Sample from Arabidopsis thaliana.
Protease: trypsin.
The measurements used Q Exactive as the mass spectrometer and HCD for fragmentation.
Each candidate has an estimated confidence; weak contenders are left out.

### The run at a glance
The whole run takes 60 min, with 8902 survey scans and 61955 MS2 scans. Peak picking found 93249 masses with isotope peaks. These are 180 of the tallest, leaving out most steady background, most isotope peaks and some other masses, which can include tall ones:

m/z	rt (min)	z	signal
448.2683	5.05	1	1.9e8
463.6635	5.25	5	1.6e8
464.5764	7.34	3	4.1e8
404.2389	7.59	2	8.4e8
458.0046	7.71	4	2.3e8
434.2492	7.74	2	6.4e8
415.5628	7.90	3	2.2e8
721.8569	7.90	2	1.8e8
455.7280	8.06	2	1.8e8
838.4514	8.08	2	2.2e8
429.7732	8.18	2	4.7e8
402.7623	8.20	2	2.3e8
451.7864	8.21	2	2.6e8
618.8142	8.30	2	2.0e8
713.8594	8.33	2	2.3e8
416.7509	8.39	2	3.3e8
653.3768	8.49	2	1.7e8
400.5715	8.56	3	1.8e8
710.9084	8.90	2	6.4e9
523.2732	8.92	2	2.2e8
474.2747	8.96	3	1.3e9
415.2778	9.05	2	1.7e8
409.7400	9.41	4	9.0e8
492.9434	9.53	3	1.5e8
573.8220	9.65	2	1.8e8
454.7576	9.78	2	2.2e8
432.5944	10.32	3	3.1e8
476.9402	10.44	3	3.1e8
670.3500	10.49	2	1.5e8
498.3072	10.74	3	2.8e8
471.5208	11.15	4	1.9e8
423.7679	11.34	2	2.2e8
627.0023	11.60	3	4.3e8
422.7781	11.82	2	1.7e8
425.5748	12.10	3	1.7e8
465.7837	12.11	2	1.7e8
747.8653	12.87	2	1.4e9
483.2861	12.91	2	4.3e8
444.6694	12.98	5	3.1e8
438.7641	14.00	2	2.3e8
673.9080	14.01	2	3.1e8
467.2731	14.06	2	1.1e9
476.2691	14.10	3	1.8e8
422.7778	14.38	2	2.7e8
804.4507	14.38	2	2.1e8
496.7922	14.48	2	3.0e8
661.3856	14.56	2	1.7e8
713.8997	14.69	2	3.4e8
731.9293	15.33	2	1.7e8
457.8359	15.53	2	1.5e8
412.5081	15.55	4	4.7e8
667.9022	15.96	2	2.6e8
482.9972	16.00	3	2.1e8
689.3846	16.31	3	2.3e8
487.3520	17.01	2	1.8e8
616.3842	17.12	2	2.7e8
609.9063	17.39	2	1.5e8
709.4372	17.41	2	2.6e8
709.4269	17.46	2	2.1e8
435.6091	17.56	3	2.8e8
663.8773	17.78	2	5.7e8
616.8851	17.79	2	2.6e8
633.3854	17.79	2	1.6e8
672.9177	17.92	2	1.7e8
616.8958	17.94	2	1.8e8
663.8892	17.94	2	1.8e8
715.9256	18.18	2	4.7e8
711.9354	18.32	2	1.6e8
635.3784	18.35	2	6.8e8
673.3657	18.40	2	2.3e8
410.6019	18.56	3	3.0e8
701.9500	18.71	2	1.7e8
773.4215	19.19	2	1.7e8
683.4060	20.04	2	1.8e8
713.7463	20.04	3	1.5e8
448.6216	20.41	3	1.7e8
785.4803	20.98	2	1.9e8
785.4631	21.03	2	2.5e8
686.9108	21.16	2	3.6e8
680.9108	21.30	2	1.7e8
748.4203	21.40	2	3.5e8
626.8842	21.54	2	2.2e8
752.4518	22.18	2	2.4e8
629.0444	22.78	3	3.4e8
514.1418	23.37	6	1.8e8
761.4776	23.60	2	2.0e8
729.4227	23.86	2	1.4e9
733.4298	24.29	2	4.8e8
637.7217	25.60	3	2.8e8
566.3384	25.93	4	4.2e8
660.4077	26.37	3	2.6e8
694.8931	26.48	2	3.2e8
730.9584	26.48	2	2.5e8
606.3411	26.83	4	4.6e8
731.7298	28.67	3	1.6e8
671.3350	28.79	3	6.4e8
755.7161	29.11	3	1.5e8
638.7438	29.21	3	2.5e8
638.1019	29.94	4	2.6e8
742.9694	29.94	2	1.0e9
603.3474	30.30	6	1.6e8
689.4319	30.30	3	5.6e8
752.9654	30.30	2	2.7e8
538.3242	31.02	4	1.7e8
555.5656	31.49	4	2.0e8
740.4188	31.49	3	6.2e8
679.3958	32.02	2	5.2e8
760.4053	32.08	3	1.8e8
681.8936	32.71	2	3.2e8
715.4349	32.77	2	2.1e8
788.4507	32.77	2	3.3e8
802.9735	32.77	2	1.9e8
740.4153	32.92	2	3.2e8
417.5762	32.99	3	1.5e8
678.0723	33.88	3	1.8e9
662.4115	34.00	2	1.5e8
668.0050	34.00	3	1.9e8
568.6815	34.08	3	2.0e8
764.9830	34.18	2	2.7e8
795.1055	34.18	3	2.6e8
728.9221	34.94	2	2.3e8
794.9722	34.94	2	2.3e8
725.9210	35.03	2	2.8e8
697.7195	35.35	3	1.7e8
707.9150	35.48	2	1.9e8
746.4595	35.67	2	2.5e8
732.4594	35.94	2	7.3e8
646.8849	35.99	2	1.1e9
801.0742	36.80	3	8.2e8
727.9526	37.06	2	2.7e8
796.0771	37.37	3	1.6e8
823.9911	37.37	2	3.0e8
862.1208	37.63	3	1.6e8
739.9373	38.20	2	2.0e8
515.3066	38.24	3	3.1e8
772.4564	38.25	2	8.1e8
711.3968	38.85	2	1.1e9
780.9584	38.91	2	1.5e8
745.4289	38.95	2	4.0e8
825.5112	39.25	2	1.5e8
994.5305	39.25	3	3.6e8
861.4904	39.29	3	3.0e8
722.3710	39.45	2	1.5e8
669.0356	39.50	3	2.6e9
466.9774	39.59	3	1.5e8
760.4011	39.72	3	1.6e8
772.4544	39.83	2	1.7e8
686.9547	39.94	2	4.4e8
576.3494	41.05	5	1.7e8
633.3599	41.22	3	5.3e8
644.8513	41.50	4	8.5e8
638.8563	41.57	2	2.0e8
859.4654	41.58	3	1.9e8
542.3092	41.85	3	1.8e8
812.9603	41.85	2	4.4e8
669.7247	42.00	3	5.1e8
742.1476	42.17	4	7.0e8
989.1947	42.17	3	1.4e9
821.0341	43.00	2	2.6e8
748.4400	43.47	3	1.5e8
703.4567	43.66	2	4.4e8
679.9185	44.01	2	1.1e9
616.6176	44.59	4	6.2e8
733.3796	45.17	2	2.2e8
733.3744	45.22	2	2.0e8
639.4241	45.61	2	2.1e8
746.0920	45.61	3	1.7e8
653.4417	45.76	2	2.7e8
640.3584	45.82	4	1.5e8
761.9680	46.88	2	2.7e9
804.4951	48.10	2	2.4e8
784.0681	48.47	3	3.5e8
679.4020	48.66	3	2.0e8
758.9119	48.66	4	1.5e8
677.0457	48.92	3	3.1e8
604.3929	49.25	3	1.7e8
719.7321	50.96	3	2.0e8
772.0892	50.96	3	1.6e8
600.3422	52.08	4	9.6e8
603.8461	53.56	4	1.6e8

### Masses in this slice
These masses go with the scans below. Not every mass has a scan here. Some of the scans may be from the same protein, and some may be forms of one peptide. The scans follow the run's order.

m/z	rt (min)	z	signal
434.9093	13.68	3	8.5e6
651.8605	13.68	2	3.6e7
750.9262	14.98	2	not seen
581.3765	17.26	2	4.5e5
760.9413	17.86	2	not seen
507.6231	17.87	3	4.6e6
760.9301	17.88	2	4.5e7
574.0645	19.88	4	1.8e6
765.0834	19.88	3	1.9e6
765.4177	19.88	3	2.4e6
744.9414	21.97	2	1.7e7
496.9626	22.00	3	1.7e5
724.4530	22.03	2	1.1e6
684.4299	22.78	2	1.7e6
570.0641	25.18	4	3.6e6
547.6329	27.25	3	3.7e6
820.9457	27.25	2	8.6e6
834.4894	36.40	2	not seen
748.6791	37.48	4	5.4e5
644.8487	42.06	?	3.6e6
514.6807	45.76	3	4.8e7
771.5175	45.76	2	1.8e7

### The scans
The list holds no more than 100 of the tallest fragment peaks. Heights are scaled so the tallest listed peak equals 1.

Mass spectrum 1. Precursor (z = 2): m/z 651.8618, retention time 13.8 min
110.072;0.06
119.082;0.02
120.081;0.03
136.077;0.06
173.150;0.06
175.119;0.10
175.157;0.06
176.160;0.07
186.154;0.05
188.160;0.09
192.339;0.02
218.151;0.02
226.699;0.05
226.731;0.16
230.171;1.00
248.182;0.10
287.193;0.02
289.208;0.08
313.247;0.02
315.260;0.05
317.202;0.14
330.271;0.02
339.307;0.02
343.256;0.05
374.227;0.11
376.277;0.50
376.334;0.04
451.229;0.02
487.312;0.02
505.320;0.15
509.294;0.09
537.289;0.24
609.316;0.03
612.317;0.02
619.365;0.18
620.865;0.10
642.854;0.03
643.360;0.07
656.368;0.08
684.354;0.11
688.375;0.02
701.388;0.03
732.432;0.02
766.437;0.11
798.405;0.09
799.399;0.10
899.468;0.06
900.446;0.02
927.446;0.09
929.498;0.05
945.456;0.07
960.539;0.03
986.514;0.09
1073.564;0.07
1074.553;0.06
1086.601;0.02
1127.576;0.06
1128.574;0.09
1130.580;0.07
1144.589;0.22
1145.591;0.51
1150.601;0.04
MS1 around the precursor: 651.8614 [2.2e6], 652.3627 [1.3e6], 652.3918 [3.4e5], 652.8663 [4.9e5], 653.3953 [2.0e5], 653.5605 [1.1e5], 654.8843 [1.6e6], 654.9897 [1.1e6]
ID: [+229.1629]-SGYFNEK[+229.1629]
Match confidence: firm, 99%
Protein: 2,3-bisphosphoglycerate-independent phosphoglycerate mutase 1 (PGM1, O04499) (or a close relative)
Assigned peaks: imm(F) (120.081); imm(Y) (136.077); cleaved tag (230.171); a_1 (289.208); b_1 (317.202); b_2 (374.227); y_1 (376.277); y_2-H2O (487.312); y_2 (505.320); a_3 (509.294); b_3 (537.289); y_3 (619.365); precursor-H2O(2+) (642.854); precursor-NH3(2+) (643.360); a_4 (656.368); b_4 (684.354); y_4 (766.437); b_5 (798.405); b_5 iso1 (799.399); b_6 (927.446); y_5 (929.498); y_6 (986.514)

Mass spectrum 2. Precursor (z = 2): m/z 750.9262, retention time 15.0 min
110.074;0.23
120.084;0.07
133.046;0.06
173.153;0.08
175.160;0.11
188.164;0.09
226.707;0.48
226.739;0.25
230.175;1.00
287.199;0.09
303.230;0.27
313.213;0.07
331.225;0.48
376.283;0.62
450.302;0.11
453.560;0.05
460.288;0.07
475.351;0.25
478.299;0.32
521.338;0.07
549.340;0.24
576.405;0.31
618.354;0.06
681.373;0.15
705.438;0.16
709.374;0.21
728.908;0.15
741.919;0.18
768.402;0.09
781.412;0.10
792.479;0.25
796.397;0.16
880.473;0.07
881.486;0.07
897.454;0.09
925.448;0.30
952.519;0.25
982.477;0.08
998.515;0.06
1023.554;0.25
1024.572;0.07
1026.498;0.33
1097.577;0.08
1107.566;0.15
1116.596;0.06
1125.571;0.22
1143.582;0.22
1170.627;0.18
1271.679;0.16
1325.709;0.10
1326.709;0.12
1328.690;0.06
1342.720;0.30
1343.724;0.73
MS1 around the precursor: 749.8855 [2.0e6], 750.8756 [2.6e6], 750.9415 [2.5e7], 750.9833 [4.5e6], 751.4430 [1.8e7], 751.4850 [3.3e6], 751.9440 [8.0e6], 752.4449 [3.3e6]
ID: [+229.1629]-TFAC[+57.0215]SETVK[+229.1629]
Match confidence: firm, 99%
Protein: 2,3-bisphosphoglycerate-independent phosphoglycerate mutase 1 (PGM1, O04499) (or a close relative)
Assigned peaks: imm(F) (120.084); imm(C(cam)) (133.046); cleaved tag (230.175); a_1 (303.230); b_1 (331.225); y_1 (376.283); a_2 (450.302); b_2-H2O (460.288); y_2 (475.351); b_2 (478.299); a_3 (521.338); b_3 (549.340); y_3 (576.405); a_4 (681.373); b_4 (709.374); precursor-H2O(2+) (741.919); a_5 (768.402); y_5 (792.479); b_5 (796.397); a_6 (897.454); b_6 (925.448); y_6 (952.519); a_7 (998.515); y_7 (1023.554); y_7 iso1 (1024.572); b_7 (1026.498); a_8 (1097.577); b_8-H2O (1107.566); b_8 (1125.571); y_8 (1170.627)

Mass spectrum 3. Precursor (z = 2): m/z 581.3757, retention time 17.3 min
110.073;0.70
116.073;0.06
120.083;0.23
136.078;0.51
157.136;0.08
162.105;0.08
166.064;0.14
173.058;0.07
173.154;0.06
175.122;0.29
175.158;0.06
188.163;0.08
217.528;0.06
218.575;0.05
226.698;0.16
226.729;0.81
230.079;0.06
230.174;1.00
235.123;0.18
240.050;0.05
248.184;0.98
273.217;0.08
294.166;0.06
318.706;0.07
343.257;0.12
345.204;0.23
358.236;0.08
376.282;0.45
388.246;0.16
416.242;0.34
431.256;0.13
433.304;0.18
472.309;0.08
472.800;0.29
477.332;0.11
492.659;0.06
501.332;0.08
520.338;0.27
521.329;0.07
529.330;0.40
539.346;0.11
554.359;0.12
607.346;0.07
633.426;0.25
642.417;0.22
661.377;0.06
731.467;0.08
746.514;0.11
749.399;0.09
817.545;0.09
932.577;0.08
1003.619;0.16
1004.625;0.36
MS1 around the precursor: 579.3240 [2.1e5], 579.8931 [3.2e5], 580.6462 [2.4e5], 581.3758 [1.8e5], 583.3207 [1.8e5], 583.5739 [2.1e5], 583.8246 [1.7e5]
ID: [+229.1629]-DAILSGK[+229.1629]
Match confidence: firm, 99%
Protein: 2,3-bisphosphoglycerate-independent phosphoglycerate mutase 1 (PGM1, O04499) (or a close relative)
Assigned peaks: cleaved tag (230.174); b_1 (345.204); y_1 (376.282); a_2 (388.246); b_2 (416.242); y_2 (433.304); a_3 (501.332); y_3 (520.338); b_3 (529.330); y_4 (633.426); b_4 (642.417); y_5 (746.514); y_6 (817.545)

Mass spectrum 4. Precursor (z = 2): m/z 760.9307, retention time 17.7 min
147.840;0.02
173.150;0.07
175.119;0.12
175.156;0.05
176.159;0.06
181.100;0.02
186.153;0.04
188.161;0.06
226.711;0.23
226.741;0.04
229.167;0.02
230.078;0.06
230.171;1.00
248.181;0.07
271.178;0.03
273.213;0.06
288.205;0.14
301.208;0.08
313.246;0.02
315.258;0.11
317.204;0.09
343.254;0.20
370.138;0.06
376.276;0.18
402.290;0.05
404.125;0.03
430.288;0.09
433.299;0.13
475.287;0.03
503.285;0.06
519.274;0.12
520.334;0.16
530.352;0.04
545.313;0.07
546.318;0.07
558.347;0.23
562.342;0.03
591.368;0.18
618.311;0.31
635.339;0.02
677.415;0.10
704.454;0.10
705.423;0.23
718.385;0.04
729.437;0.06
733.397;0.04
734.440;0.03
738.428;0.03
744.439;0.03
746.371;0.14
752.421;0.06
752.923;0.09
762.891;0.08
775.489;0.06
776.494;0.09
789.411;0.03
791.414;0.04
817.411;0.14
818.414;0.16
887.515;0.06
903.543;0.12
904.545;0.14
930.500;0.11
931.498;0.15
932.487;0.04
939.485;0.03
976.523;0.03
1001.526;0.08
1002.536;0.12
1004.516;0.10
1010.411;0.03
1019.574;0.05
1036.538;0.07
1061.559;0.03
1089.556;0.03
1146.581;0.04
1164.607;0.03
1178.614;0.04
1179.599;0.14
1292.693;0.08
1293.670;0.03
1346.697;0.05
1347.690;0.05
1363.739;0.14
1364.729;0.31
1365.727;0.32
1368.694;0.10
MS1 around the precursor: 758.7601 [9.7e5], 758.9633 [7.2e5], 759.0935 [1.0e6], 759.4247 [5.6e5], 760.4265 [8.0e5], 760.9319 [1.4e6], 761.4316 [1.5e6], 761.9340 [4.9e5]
ID: [+229.1629]-LC[+57.0215]DQALASGK[+229.1629]
Match confidence: good, 90%
Protein: 2,3-bisphosphoglycerate-independent phosphoglycerate mutase 1 (PGM1, O04499)
Assigned peaks: cleaved tag (230.171); a_1 (315.258); b_1 (343.254); y_1 (376.276); internal C[+57.0215]DQ (404.125); y_2 (433.299); a_2 (475.287); b_2 (503.285); y_3 (520.334); y_4 (591.368); b_3 (618.311); y_5 (704.454); a_4 (718.385); b_4 (746.371); precursor-NH3(2+) (752.421); precursor-NH3(2+) iso1 (752.923); y_6 (775.489); a_5 (789.411); b_5 (817.411); y_7 (903.543); b_6 (930.500); b_7 (1001.526); y_9 (1178.614)

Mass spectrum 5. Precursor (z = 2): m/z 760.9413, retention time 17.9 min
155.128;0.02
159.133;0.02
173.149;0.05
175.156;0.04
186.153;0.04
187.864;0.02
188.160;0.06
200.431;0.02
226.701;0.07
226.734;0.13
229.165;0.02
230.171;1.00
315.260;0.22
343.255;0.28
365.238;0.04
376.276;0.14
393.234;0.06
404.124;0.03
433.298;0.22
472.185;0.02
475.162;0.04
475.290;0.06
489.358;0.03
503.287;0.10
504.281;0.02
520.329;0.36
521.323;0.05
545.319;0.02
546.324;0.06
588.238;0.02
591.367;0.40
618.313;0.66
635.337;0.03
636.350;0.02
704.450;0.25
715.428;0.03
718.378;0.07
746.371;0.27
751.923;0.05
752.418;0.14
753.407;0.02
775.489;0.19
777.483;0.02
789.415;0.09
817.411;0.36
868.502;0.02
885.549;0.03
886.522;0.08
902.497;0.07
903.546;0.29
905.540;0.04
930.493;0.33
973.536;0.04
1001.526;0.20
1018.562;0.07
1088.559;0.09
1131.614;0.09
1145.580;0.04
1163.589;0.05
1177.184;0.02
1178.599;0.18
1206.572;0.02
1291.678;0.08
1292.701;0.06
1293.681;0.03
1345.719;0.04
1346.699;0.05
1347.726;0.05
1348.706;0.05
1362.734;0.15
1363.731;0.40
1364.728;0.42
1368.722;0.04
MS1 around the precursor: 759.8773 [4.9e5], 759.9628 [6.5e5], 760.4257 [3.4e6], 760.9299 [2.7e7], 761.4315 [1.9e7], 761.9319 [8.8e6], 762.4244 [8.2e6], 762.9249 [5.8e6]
The same precursor as scan 4 and at about the same time. Shared peaks include scan 4's y_1, y_2, y_3, y_4, y_5, y_6, y_7 and y_9.
ID: [+229.1629]-LC[+57.0215]DQALASGK[+229.1629]
Match confidence: firm, 99%
Protein: 2,3-bisphosphoglycerate-independent phosphoglycerate mutase 1 (PGM1, O04499)
Assigned peaks: cleaved tag (230.171); a_1 (315.260); b_1 (343.255); y_1 (376.276); internal C[+57.0215]DQ (404.124); y_2 (433.298); internal C[+57.0215]DQA (475.162); a_2 (475.290); b_2 (503.287); y_3 (520.329); y_4 (591.367); b_3 (618.313); y_5 (704.450); a_4 (718.378); b_4 (746.371); precursor-H2O(2+) (751.923); precursor-NH3(2+) (752.418); y_6 (775.489); a_5 (789.415); b_5 (817.411); y_7-NH3 (886.522); a_6 (902.497); y_7 (903.546); b_6 (930.493); a_7 (973.536); b_7 (1001.526); b_8 (1088.559); b_9 (1145.580); y_9 (1178.599)

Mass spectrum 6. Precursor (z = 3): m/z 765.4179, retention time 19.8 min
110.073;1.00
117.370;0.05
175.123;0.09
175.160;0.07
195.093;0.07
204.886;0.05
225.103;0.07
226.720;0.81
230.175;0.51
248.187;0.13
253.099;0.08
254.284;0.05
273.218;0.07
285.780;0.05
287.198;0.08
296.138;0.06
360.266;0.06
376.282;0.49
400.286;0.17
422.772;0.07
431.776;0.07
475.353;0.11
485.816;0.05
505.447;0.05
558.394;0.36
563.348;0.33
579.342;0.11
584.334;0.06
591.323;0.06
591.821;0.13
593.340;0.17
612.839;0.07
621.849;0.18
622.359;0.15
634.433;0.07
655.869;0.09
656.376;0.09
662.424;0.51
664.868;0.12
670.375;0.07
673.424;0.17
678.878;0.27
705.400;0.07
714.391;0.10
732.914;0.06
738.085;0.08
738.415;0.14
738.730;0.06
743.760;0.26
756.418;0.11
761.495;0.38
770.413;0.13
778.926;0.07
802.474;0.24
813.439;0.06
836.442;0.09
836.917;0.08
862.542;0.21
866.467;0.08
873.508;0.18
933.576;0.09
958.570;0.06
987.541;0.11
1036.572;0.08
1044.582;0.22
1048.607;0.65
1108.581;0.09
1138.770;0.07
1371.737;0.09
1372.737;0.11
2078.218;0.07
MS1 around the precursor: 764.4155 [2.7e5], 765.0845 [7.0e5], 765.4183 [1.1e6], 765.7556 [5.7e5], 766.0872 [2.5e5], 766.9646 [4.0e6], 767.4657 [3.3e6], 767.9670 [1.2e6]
ID: [+229.1629]-GIYVVTADHGNAEDM[+15.9949]VK[+229.1629] at M+1
Match confidence: firm, 99%
Protein: 2,3-bisphosphoglycerate-independent phosphoglycerate mutase 1 (PGM1, O04499) (or a close relative)
Assigned peaks: imm(H) (110.073); internal HG (195.093); internal DH-CO (225.103); cleaved tag (230.175); internal DH (253.099); b_1 (287.198); y_1 (376.282); b_2 (400.286); y_2 (475.353); y_3-CH4SO (558.394); b_3 (563.348); b_9-H2O(2+) (584.334); b_9(2+) (593.340); b_10-H2O(2+) (612.839); b_10(2+) (621.849); b_10(2+) iso1 (622.359); a_4 (634.433); b_4 (662.424); b_11-NH3(2+) (670.375); y_4-CH4SO (673.424); b_11(2+) (678.878); b_12-H2O(2+) (705.400); b_12(2+) (714.391); precursor-CH4SO(3+) (743.760); b_5 (761.495); b_13-NH3(2+) (770.413); b_13(2+) (778.926); y_5-CH4SO (802.474); b_14(2+) (836.442); b_6 (862.542); y_5 (866.467); y_6-CH4SO (873.508); b_7 (933.576); y_7-CH4SO (987.541); y_8-CH4SO (1044.582); b_8 (1048.607); y_8 (1108.581)

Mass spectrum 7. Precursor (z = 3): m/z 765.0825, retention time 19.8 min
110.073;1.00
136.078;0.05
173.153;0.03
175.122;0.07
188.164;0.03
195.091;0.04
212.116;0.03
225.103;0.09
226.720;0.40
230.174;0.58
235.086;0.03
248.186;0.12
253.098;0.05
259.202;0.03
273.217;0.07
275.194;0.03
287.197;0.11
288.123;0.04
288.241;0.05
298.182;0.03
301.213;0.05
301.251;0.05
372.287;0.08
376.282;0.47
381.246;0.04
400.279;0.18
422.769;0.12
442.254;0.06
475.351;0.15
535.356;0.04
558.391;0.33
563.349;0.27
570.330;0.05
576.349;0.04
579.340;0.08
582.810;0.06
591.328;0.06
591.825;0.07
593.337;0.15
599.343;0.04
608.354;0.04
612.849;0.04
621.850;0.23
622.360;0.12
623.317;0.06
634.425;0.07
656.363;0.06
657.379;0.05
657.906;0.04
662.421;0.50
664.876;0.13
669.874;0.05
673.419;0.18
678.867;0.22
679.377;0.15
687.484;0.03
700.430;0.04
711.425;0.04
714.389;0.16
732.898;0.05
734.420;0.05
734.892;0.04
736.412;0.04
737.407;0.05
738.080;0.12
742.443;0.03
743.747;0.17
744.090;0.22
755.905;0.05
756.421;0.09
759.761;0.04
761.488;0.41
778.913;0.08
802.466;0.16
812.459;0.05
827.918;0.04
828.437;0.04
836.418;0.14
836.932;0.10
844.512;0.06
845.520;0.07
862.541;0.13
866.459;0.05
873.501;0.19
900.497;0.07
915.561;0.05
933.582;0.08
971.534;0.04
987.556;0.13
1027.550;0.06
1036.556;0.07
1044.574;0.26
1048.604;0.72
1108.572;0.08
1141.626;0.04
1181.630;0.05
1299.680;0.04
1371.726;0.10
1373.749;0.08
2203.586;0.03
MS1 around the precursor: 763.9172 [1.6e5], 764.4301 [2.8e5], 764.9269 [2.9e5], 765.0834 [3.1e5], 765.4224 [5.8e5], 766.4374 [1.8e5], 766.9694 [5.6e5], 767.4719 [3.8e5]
ID: [+229.1629]-GIYVVTADHGNAEDM[+15.9949]VK[+229.1629]
Match confidence: firm, 99%
Protein: 2,3-bisphosphoglycerate-independent phosphoglycerate mutase 1 (PGM1, O04499) (or a close relative)
Assigned peaks: imm(H) (110.073); imm(Y) (136.078); internal HG (195.091); internal DH-CO (225.103); cleaved tag (230.174); internal DH (253.098); a_1 (259.202); b_1 (287.197); internal TAD (288.123); a_2 (372.287); y_1 (376.282); b_2 (400.279); y_2 (475.351); a_3 (535.356); y_3-CH4SO (558.391); b_3 (563.349); y_9-CH4SO(2+) (591.328); y_9-CH4SO(2+) iso1 (591.825); b_9(2+) (593.337); b_10-H2O(2+) (612.849); b_10(2+) (621.850); b_10(2+) iso1 (622.360); y_9(2+) (623.317); a_4 (634.425); b_4 (662.421); b_11-H2O(2+) (669.874); y_4-CH4SO (673.419); b_11(2+) (678.867); b_11(2+) iso1 (679.377); b_12(2+) (714.389); y_4 (737.407); precursor-CH4SO(3+) (743.747); precursor-CH4SO(3+) iso1 (744.090); b_5 (761.488); b_13(2+) (778.913); y_5-CH4SO (802.466); b_14-NH3(2+) (827.918); b_14(2+) (836.418); b_14(2+) iso1 (836.932); b_6-H2O (844.512); b_6 (862.541); y_5 (866.459); y_6-CH4SO (873.501); b_7-H2O (915.561); b_7 (933.582); y_7-CH4SO (987.556); y_8-CH4SO (1044.574); b_8 (1048.604); y_8 (1108.572); y_9-CH4SO (1181.630)

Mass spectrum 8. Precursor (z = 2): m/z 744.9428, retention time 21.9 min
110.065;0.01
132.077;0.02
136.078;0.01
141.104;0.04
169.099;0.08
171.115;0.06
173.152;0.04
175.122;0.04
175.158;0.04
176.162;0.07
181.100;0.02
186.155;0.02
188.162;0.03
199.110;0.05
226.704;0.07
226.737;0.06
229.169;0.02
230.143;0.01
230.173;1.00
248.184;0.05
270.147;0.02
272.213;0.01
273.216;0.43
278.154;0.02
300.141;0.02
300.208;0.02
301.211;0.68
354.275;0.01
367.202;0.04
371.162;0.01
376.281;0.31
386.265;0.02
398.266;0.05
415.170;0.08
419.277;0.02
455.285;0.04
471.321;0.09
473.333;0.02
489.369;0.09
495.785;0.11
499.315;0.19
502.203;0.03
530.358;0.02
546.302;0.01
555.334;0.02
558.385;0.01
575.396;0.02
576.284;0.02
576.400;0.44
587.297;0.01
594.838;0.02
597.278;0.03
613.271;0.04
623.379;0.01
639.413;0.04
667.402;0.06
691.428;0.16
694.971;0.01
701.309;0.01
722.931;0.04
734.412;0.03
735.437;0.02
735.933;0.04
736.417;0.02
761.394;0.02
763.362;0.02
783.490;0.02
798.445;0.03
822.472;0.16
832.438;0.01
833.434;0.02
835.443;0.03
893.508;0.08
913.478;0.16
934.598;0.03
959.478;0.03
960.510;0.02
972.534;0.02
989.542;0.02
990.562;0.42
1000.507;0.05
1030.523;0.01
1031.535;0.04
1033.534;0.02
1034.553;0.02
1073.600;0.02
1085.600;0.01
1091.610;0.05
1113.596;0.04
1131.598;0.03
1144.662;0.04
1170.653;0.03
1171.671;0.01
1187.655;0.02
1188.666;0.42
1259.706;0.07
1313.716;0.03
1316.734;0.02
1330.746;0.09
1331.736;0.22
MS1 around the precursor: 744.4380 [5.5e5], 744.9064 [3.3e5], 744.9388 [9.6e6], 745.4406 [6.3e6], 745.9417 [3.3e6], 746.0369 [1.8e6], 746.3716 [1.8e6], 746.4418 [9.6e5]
ID: [+229.1629]-APTPAMDSLK[+229.1629]
Match confidence: firm, 99%
Protein: 2,3-bisphosphoglycerate-independent phosphoglycerate mutase 1 (PGM1, O04499) (or a close relative)
Assigned peaks: internal PA-CO (141.104); internal PA (169.099); internal PT-CO (171.115); internal PT-H2O (181.100); internal PT (199.110); cleaved tag (230.173); internal TPA (270.147); a_1 (273.216); internal PAM (300.141); b_1 (301.211); internal PTPA (367.202); y_1 (376.281); b_2 (398.266); internal PAMD (415.170); a_3 (471.321); y_2 (489.369); y_7(2+) (495.785); b_3 (499.315); internal PAMDS (502.203); y_3-H2O (558.385); y_3 (576.400); y_9(2+) (594.838); internal PTPAMD (613.271); a_5 (639.413); b_5 (667.402); y_4 (691.428); precursor-H2O(2+) (735.933); b_6 (798.445); y_5 (822.472); y_6 (893.508); b_7 (913.478); y_7 (990.562); b_8 (1000.507); y_8-H2O (1073.600); a_9 (1085.600); y_8 (1091.610); b_9 (1113.596); y_9-H2O (1170.653); y_9-H2O iso1 (1171.671); y_9 (1188.666)

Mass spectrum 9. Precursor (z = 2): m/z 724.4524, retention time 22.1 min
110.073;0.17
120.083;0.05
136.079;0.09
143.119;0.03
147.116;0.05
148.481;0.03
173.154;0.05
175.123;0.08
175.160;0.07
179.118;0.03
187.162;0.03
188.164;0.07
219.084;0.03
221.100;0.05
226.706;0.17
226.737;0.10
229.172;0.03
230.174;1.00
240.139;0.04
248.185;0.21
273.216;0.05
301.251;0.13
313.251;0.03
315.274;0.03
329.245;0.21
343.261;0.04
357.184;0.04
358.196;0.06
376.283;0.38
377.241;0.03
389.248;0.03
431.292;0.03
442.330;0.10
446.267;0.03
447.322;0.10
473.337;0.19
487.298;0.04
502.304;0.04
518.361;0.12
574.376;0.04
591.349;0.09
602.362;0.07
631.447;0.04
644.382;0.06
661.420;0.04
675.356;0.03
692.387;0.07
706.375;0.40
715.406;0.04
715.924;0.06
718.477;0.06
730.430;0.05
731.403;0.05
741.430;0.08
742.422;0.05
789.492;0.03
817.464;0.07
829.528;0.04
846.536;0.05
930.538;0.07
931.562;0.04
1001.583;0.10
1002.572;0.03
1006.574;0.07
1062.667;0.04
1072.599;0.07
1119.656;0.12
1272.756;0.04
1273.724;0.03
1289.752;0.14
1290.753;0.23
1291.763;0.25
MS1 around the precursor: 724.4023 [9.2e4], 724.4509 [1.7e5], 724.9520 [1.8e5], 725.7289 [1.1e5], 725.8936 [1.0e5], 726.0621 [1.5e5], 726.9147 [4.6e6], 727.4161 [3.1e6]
ID: [+229.1629]-VLC[+57.0215]QSIAAK[+229.1629]
Match confidence: firm, 99%
Protein: Nuclear pore complex protein NUP160 (NUP160, Q9C811)
Assigned peaks: cleaved tag (230.174); a_1 (301.251); b_1 (329.245); y_1 (376.283); b_2 (442.330); y_2 (447.322); y_3 (518.361); a_3 (574.376); b_3 (602.362); y_4 (631.447); y_5 (718.477); b_4 (730.430); b_5 (817.464); y_6-NH3 (829.528); y_6 (846.536); b_6 (930.538); b_7 (1001.583); b_7 iso1 (1002.572); y_7 (1006.574); y_8 (1119.656)

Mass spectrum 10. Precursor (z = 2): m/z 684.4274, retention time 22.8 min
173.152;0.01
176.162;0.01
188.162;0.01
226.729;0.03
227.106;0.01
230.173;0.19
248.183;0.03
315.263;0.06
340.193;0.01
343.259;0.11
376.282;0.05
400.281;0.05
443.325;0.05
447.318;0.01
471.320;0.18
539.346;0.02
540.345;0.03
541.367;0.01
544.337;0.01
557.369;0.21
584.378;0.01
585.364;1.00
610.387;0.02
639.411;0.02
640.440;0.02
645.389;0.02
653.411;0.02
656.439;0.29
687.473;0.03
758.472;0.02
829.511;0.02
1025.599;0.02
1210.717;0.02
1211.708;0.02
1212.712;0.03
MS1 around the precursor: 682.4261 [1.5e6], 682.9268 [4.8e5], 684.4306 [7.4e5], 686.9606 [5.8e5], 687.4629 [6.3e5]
ID: [+229.1629]-LSNTLAYK[+229.1629]
Match confidence: good, 90%
Protein: Nuclear pore complex protein NUP160 (NUP160, Q9C811)
Assigned peaks: cleaved tag (230.173); a_1 (315.263); b_1 (343.259); y_1 (376.282); y_2 (539.346); b_3 (544.337); y_3 (610.387); b_4 (645.389); b_5 (758.472); b_6 (829.511); y_7 (1025.599)

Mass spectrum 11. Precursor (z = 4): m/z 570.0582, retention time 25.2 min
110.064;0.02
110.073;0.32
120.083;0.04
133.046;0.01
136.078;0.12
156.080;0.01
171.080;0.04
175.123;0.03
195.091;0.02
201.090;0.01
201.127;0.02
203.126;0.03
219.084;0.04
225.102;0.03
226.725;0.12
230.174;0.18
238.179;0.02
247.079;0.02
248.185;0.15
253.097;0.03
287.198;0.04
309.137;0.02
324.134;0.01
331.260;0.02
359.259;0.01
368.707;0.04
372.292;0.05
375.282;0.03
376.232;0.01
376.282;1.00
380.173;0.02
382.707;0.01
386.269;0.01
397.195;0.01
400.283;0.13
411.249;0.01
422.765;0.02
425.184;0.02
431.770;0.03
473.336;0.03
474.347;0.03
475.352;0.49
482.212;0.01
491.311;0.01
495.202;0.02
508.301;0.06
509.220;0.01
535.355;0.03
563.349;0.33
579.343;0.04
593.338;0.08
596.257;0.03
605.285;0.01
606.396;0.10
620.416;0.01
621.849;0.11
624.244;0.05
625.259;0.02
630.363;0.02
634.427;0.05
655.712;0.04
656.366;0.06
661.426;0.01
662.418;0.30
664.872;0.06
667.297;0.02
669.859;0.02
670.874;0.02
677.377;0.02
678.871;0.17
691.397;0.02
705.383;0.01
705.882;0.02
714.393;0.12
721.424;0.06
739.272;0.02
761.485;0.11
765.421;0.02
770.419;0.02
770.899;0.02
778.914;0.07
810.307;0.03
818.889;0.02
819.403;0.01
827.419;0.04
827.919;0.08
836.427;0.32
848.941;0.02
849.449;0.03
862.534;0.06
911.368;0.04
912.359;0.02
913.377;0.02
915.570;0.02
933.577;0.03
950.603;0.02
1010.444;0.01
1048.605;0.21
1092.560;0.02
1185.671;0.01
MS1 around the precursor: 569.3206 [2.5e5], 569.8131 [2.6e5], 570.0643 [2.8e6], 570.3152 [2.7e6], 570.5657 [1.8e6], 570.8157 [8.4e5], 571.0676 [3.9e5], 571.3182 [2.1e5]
Against scan 7, the neutral mass is about 16.02 Da lighter. The peaks in common include that scan's b_9(2+), b_10(2+), b_11(2+), b_12(2+), b_13(2+), b_14(2+), y_1 and y_2.
ID: [+229.1629]-GIYVVTADHGNAEDMVK[+229.1629]
Match confidence: firm, 99%
Protein: 2,3-bisphosphoglycerate-independent phosphoglycerate mutase 1 (PGM1, O04499) (or a close relative)
Assigned peaks: imm(H) (110.073); imm(Y) (136.078); internal HG (195.091); internal AE (201.090); internal VT (201.127); internal DM-CO (219.084); internal DH-CO (225.102); cleaved tag (230.174); y_2(2+) (238.179); internal DM (247.079); internal DH (253.097); b_1 (287.198); internal HGN (309.137); internal ADH (324.134); y_1-NH3 (359.259); a_2 (372.292); internal IYV (376.232); y_1 (376.282); internal HGNA (380.173); b_2 (400.283); internal TADH (425.184); y_2 (475.352); a_3 (535.355); b_3 (563.349); b_9(2+) (593.338); y_3 (606.396); b_10(2+) (621.849); a_4 (634.427); b_4 (662.418); b_11-H2O(2+) (669.859); b_11(2+) (678.871); b_12-H2O(2+) (705.383); b_12-NH3(2+) (705.882); b_12(2+) (714.393); y_4 (721.424); b_5 (761.485); b_13(2+) (778.914); b_14-H2O(2+) (827.419); b_14-NH3(2+) (827.919); b_14(2+) (836.427); y_14-H2O(2+) (848.941); y_14-H2O(2+) iso1 (849.449); b_6 (862.534); b_7-H2O (915.570); b_7 (933.577); b_8 (1048.605); b_9 (1185.671)

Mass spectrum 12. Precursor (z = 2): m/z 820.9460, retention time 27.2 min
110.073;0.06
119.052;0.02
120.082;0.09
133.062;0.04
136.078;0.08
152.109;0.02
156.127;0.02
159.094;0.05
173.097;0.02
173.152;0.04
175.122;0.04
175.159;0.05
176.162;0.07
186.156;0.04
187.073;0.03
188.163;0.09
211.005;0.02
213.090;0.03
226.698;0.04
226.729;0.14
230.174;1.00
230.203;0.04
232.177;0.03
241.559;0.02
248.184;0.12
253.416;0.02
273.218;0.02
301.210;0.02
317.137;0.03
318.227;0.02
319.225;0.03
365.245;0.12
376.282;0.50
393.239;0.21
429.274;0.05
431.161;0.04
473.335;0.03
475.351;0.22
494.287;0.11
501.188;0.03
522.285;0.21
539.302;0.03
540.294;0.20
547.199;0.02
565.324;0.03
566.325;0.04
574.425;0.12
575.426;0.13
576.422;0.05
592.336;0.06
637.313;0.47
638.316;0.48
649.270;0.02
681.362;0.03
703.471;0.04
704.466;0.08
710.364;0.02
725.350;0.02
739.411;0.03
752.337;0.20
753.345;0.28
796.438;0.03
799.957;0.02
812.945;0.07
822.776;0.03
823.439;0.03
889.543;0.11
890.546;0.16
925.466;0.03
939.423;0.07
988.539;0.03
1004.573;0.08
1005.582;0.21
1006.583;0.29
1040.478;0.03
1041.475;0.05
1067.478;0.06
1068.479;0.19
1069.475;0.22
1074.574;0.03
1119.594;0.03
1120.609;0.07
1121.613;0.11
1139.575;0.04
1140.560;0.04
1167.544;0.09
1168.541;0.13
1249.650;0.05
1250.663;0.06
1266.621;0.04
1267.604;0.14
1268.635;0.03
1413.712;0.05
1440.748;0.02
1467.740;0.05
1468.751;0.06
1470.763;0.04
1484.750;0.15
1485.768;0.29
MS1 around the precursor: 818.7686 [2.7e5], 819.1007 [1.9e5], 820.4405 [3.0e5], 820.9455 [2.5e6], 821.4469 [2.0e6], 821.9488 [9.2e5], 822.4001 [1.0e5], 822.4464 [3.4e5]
ID: [+229.1629]-YEN[+0.9840]DWEVVK[+229.1629]
Match confidence: firm, 99%
Protein: 2,3-bisphosphoglycerate-independent phosphoglycerate mutase 1 (PGM1, O04499)
Assigned peaks: imm(Y) (136.078); imm(W) (159.094); cleaved tag (230.174); a_1 (365.245); y_1 (376.282); b_1 (393.239); internal DWE (431.161); y_2 (475.351); a_2 (494.287); b_2 (522.285); y_3 (574.425); b_3 (637.313); y_4 (703.471); b_4 (752.337); y_5 (889.543); y_6 (1004.573); b_6 (1067.478); y_7 (1119.594)

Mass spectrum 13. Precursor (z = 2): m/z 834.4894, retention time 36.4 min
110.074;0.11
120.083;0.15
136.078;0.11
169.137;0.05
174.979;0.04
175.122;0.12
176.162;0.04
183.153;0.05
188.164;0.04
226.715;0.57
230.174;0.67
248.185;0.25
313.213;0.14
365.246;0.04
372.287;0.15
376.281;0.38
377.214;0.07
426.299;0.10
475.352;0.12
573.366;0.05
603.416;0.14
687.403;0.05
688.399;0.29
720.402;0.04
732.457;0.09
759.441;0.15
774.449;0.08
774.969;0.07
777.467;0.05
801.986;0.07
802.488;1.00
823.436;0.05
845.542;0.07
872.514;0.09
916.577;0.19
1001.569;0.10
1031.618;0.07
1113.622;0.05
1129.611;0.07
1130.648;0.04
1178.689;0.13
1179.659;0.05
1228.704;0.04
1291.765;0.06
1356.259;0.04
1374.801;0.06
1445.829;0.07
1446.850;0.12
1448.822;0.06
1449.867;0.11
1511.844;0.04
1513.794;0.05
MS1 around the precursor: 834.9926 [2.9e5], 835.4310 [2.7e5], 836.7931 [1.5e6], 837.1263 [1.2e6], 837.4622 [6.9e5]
ID: [+229.1629]-M[+15.9949]IFDAIEQVK[+229.1629]
Match confidence: firm, 99%
Protein: 2,3-bisphosphoglycerate-independent phosphoglycerate mutase 1 (PGM1, O04499)
Assigned peaks: imm(F) (120.083); cleaved tag (230.174); y_1 (376.281); b_1 (377.214); b_2-CH4SO (426.299); y_2 (475.352); b_3-CH4SO (573.366); y_3 (603.416); b_4-CH4SO (688.399); y_4 (732.457); b_5-CH4SO (759.441); precursor-CH4SO(2+) (802.488); b_5 (823.436); y_5 (845.542); b_6-CH4SO (872.514); y_6 (916.577); b_7-CH4SO (1001.569); y_7 (1031.618); y_8 (1178.689); b_9-CH4SO (1228.704); y_9 (1291.765)

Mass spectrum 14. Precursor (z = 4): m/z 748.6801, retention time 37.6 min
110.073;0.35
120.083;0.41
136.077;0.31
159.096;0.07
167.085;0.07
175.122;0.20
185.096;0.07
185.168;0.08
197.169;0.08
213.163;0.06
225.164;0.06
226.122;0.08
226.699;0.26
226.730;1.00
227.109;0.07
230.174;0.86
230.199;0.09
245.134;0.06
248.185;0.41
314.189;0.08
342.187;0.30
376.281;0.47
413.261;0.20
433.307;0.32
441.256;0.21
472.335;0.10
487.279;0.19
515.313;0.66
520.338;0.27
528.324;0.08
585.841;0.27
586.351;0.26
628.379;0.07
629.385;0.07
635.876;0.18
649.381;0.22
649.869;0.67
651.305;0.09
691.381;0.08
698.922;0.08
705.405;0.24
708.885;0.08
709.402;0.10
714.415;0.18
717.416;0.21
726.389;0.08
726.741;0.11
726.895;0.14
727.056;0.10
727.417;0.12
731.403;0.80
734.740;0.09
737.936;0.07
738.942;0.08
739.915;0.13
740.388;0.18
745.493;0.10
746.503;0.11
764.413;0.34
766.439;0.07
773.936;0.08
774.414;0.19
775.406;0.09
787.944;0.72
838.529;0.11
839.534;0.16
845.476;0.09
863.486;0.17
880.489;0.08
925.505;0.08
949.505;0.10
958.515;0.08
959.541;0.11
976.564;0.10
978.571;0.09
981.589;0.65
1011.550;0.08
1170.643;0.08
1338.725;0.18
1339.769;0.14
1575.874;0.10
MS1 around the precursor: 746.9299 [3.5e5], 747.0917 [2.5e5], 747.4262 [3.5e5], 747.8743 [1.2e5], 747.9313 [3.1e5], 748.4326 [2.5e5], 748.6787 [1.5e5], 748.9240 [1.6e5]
ID: [+229.1629]-K[+229.1629]EPGANDQYLPPFVIVDESGK[+229.1629] at M+1
Match confidence: firm, 99%
Protein: 2,3-bisphosphoglycerate-independent phosphoglycerate mutase 1 (PGM1, O04499)
Assigned peaks: imm(F) (120.083); imm(Y) (136.077); internal PGA (226.122); cleaved tag (230.174); internal PPF (342.187); y_1 (376.281); y_2 (433.307); internal PPFV (441.256); y_3 (520.338); b_6(2+) (528.324); b_7(2+) (585.841); b_7(2+) iso1 (586.351); y_4 (649.381); b_8(2+) (649.869); b_9(2+) (731.403); y_5 (764.413); b_10(2+) (787.944); y_6-H2O (845.476); y_6 (863.486); y_7-NH3 (959.541); y_7 (976.564)

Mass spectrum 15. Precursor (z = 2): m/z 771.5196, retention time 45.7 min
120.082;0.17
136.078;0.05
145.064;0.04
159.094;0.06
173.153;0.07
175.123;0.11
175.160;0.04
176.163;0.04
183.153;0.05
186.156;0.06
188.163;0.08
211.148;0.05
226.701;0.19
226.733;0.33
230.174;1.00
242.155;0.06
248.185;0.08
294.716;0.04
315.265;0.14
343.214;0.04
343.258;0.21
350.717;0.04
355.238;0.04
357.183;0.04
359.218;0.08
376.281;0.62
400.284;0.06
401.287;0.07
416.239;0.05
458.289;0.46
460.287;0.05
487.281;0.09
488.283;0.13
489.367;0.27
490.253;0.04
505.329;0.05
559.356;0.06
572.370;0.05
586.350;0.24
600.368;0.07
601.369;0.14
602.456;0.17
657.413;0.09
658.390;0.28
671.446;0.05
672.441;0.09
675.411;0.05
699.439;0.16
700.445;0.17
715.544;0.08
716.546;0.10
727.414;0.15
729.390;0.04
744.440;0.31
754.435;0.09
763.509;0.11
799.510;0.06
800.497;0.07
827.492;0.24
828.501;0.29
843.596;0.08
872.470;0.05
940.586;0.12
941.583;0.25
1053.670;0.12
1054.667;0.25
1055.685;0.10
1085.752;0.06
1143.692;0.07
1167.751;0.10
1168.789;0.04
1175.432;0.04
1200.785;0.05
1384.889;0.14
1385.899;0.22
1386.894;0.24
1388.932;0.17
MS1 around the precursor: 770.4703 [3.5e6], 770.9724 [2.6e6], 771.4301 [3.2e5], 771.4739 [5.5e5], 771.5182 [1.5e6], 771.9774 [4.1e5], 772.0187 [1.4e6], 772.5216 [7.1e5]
ID: [+229.1629]-LDQLQLLIK[+229.1629]
Match confidence: firm, 99%
Protein: 2,3-bisphosphoglycerate-independent phosphoglycerate mutase 1 (PGM1, O04499)
Assigned peaks: cleaved tag (230.174); a_1 (315.265); b_1 (343.258); internal LQL (355.238); internal DQL (357.183); y_1 (376.281); b_2 (458.289); y_2 (489.367); b_3 (586.350); y_3 (602.456); a_4 (671.446); b_4 (699.439); y_4 (715.544); a_5 (799.510); b_5 (827.492); y_5 (843.596); b_6 (940.586); b_7 (1053.670)

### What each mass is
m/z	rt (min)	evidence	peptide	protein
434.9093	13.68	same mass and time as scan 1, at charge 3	[+229.1629]-SGYFNEK[+229.1629]	PGM1 (or a close relative)
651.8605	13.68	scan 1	[+229.1629]-SGYFNEK[+229.1629]	PGM1 (or a close relative)
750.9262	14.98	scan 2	[+229.1629]-TFAC[+57.0215]SETVK[+229.1629]	PGM1 (or a close relative)
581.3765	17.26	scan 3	[+229.1629]-DAILSGK[+229.1629]	PGM1 (or a close relative)
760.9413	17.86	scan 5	[+229.1629]-LC[+57.0215]DQALASGK[+229.1629]	PGM1
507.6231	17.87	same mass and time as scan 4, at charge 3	[+229.1629]-LC[+57.0215]DQALASGK[+229.1629]	PGM1
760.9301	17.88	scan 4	[+229.1629]-LC[+57.0215]DQALASGK[+229.1629]	PGM1
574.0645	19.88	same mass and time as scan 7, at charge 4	[+229.1629]-GIYVVTADHGNAEDM[+15.9949]VK[+229.1629]	PGM1 (or a close relative)
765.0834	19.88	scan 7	[+229.1629]-GIYVVTADHGNAEDM[+15.9949]VK[+229.1629]	PGM1 (or a close relative)
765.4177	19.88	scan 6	[+229.1629]-GIYVVTADHGNAEDM[+15.9949]VK[+229.1629] at M+1	PGM1 (or a close relative)
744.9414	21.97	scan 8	[+229.1629]-APTPAMDSLK[+229.1629]	PGM1 (or a close relative)
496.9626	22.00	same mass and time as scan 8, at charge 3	[+229.1629]-APTPAMDSLK[+229.1629]	PGM1 (or a close relative)
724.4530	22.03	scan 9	[+229.1629]-VLC[+57.0215]QSIAAK[+229.1629]	NUP160
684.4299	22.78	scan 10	[+229.1629]-LSNTLAYK[+229.1629]	NUP160
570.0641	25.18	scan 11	[+229.1629]-GIYVVTADHGNAEDMVK[+229.1629]	PGM1 (or a close relative)
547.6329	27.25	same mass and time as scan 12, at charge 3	[+229.1629]-YEN[+0.9840]DWEVVK[+229.1629]	PGM1
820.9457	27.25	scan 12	[+229.1629]-YEN[+0.9840]DWEVVK[+229.1629]	PGM1
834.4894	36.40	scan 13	[+229.1629]-M[+15.9949]IFDAIEQVK[+229.1629]	PGM1
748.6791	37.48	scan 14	[+229.1629]-K[+229.1629]EPGANDQYLPPFVIVDESGK[+229.1629] at M+1	PGM1
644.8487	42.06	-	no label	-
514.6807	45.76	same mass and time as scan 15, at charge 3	[+229.1629]-LDQLQLLIK[+229.1629]	PGM1
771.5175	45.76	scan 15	[+229.1629]-LDQLQLLIK[+229.1629]	PGM1

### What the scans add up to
- Scans 1, 2, 3, 4, 5, 6, 7, 8, 11, 12, 13, 14 and 15: 10 peptides of 2,3-bisphosphoglycerate-independent phosphoglycerate mutase 1 (PGM1, O04499). These scans cover residues 43-52, 99-108, 142-150, 213-221, 248-268, 352-360, 373-379, 411-417 and 453-479 of its 557 residues. 5 of the peptides could also come from a close relative.
- Scans 9 and 10: 2 peptides of Nuclear pore complex protein NUP160 (NUP160, Q9C811). These scans cover residues 143-150 and 262-270 of its 1495 residues.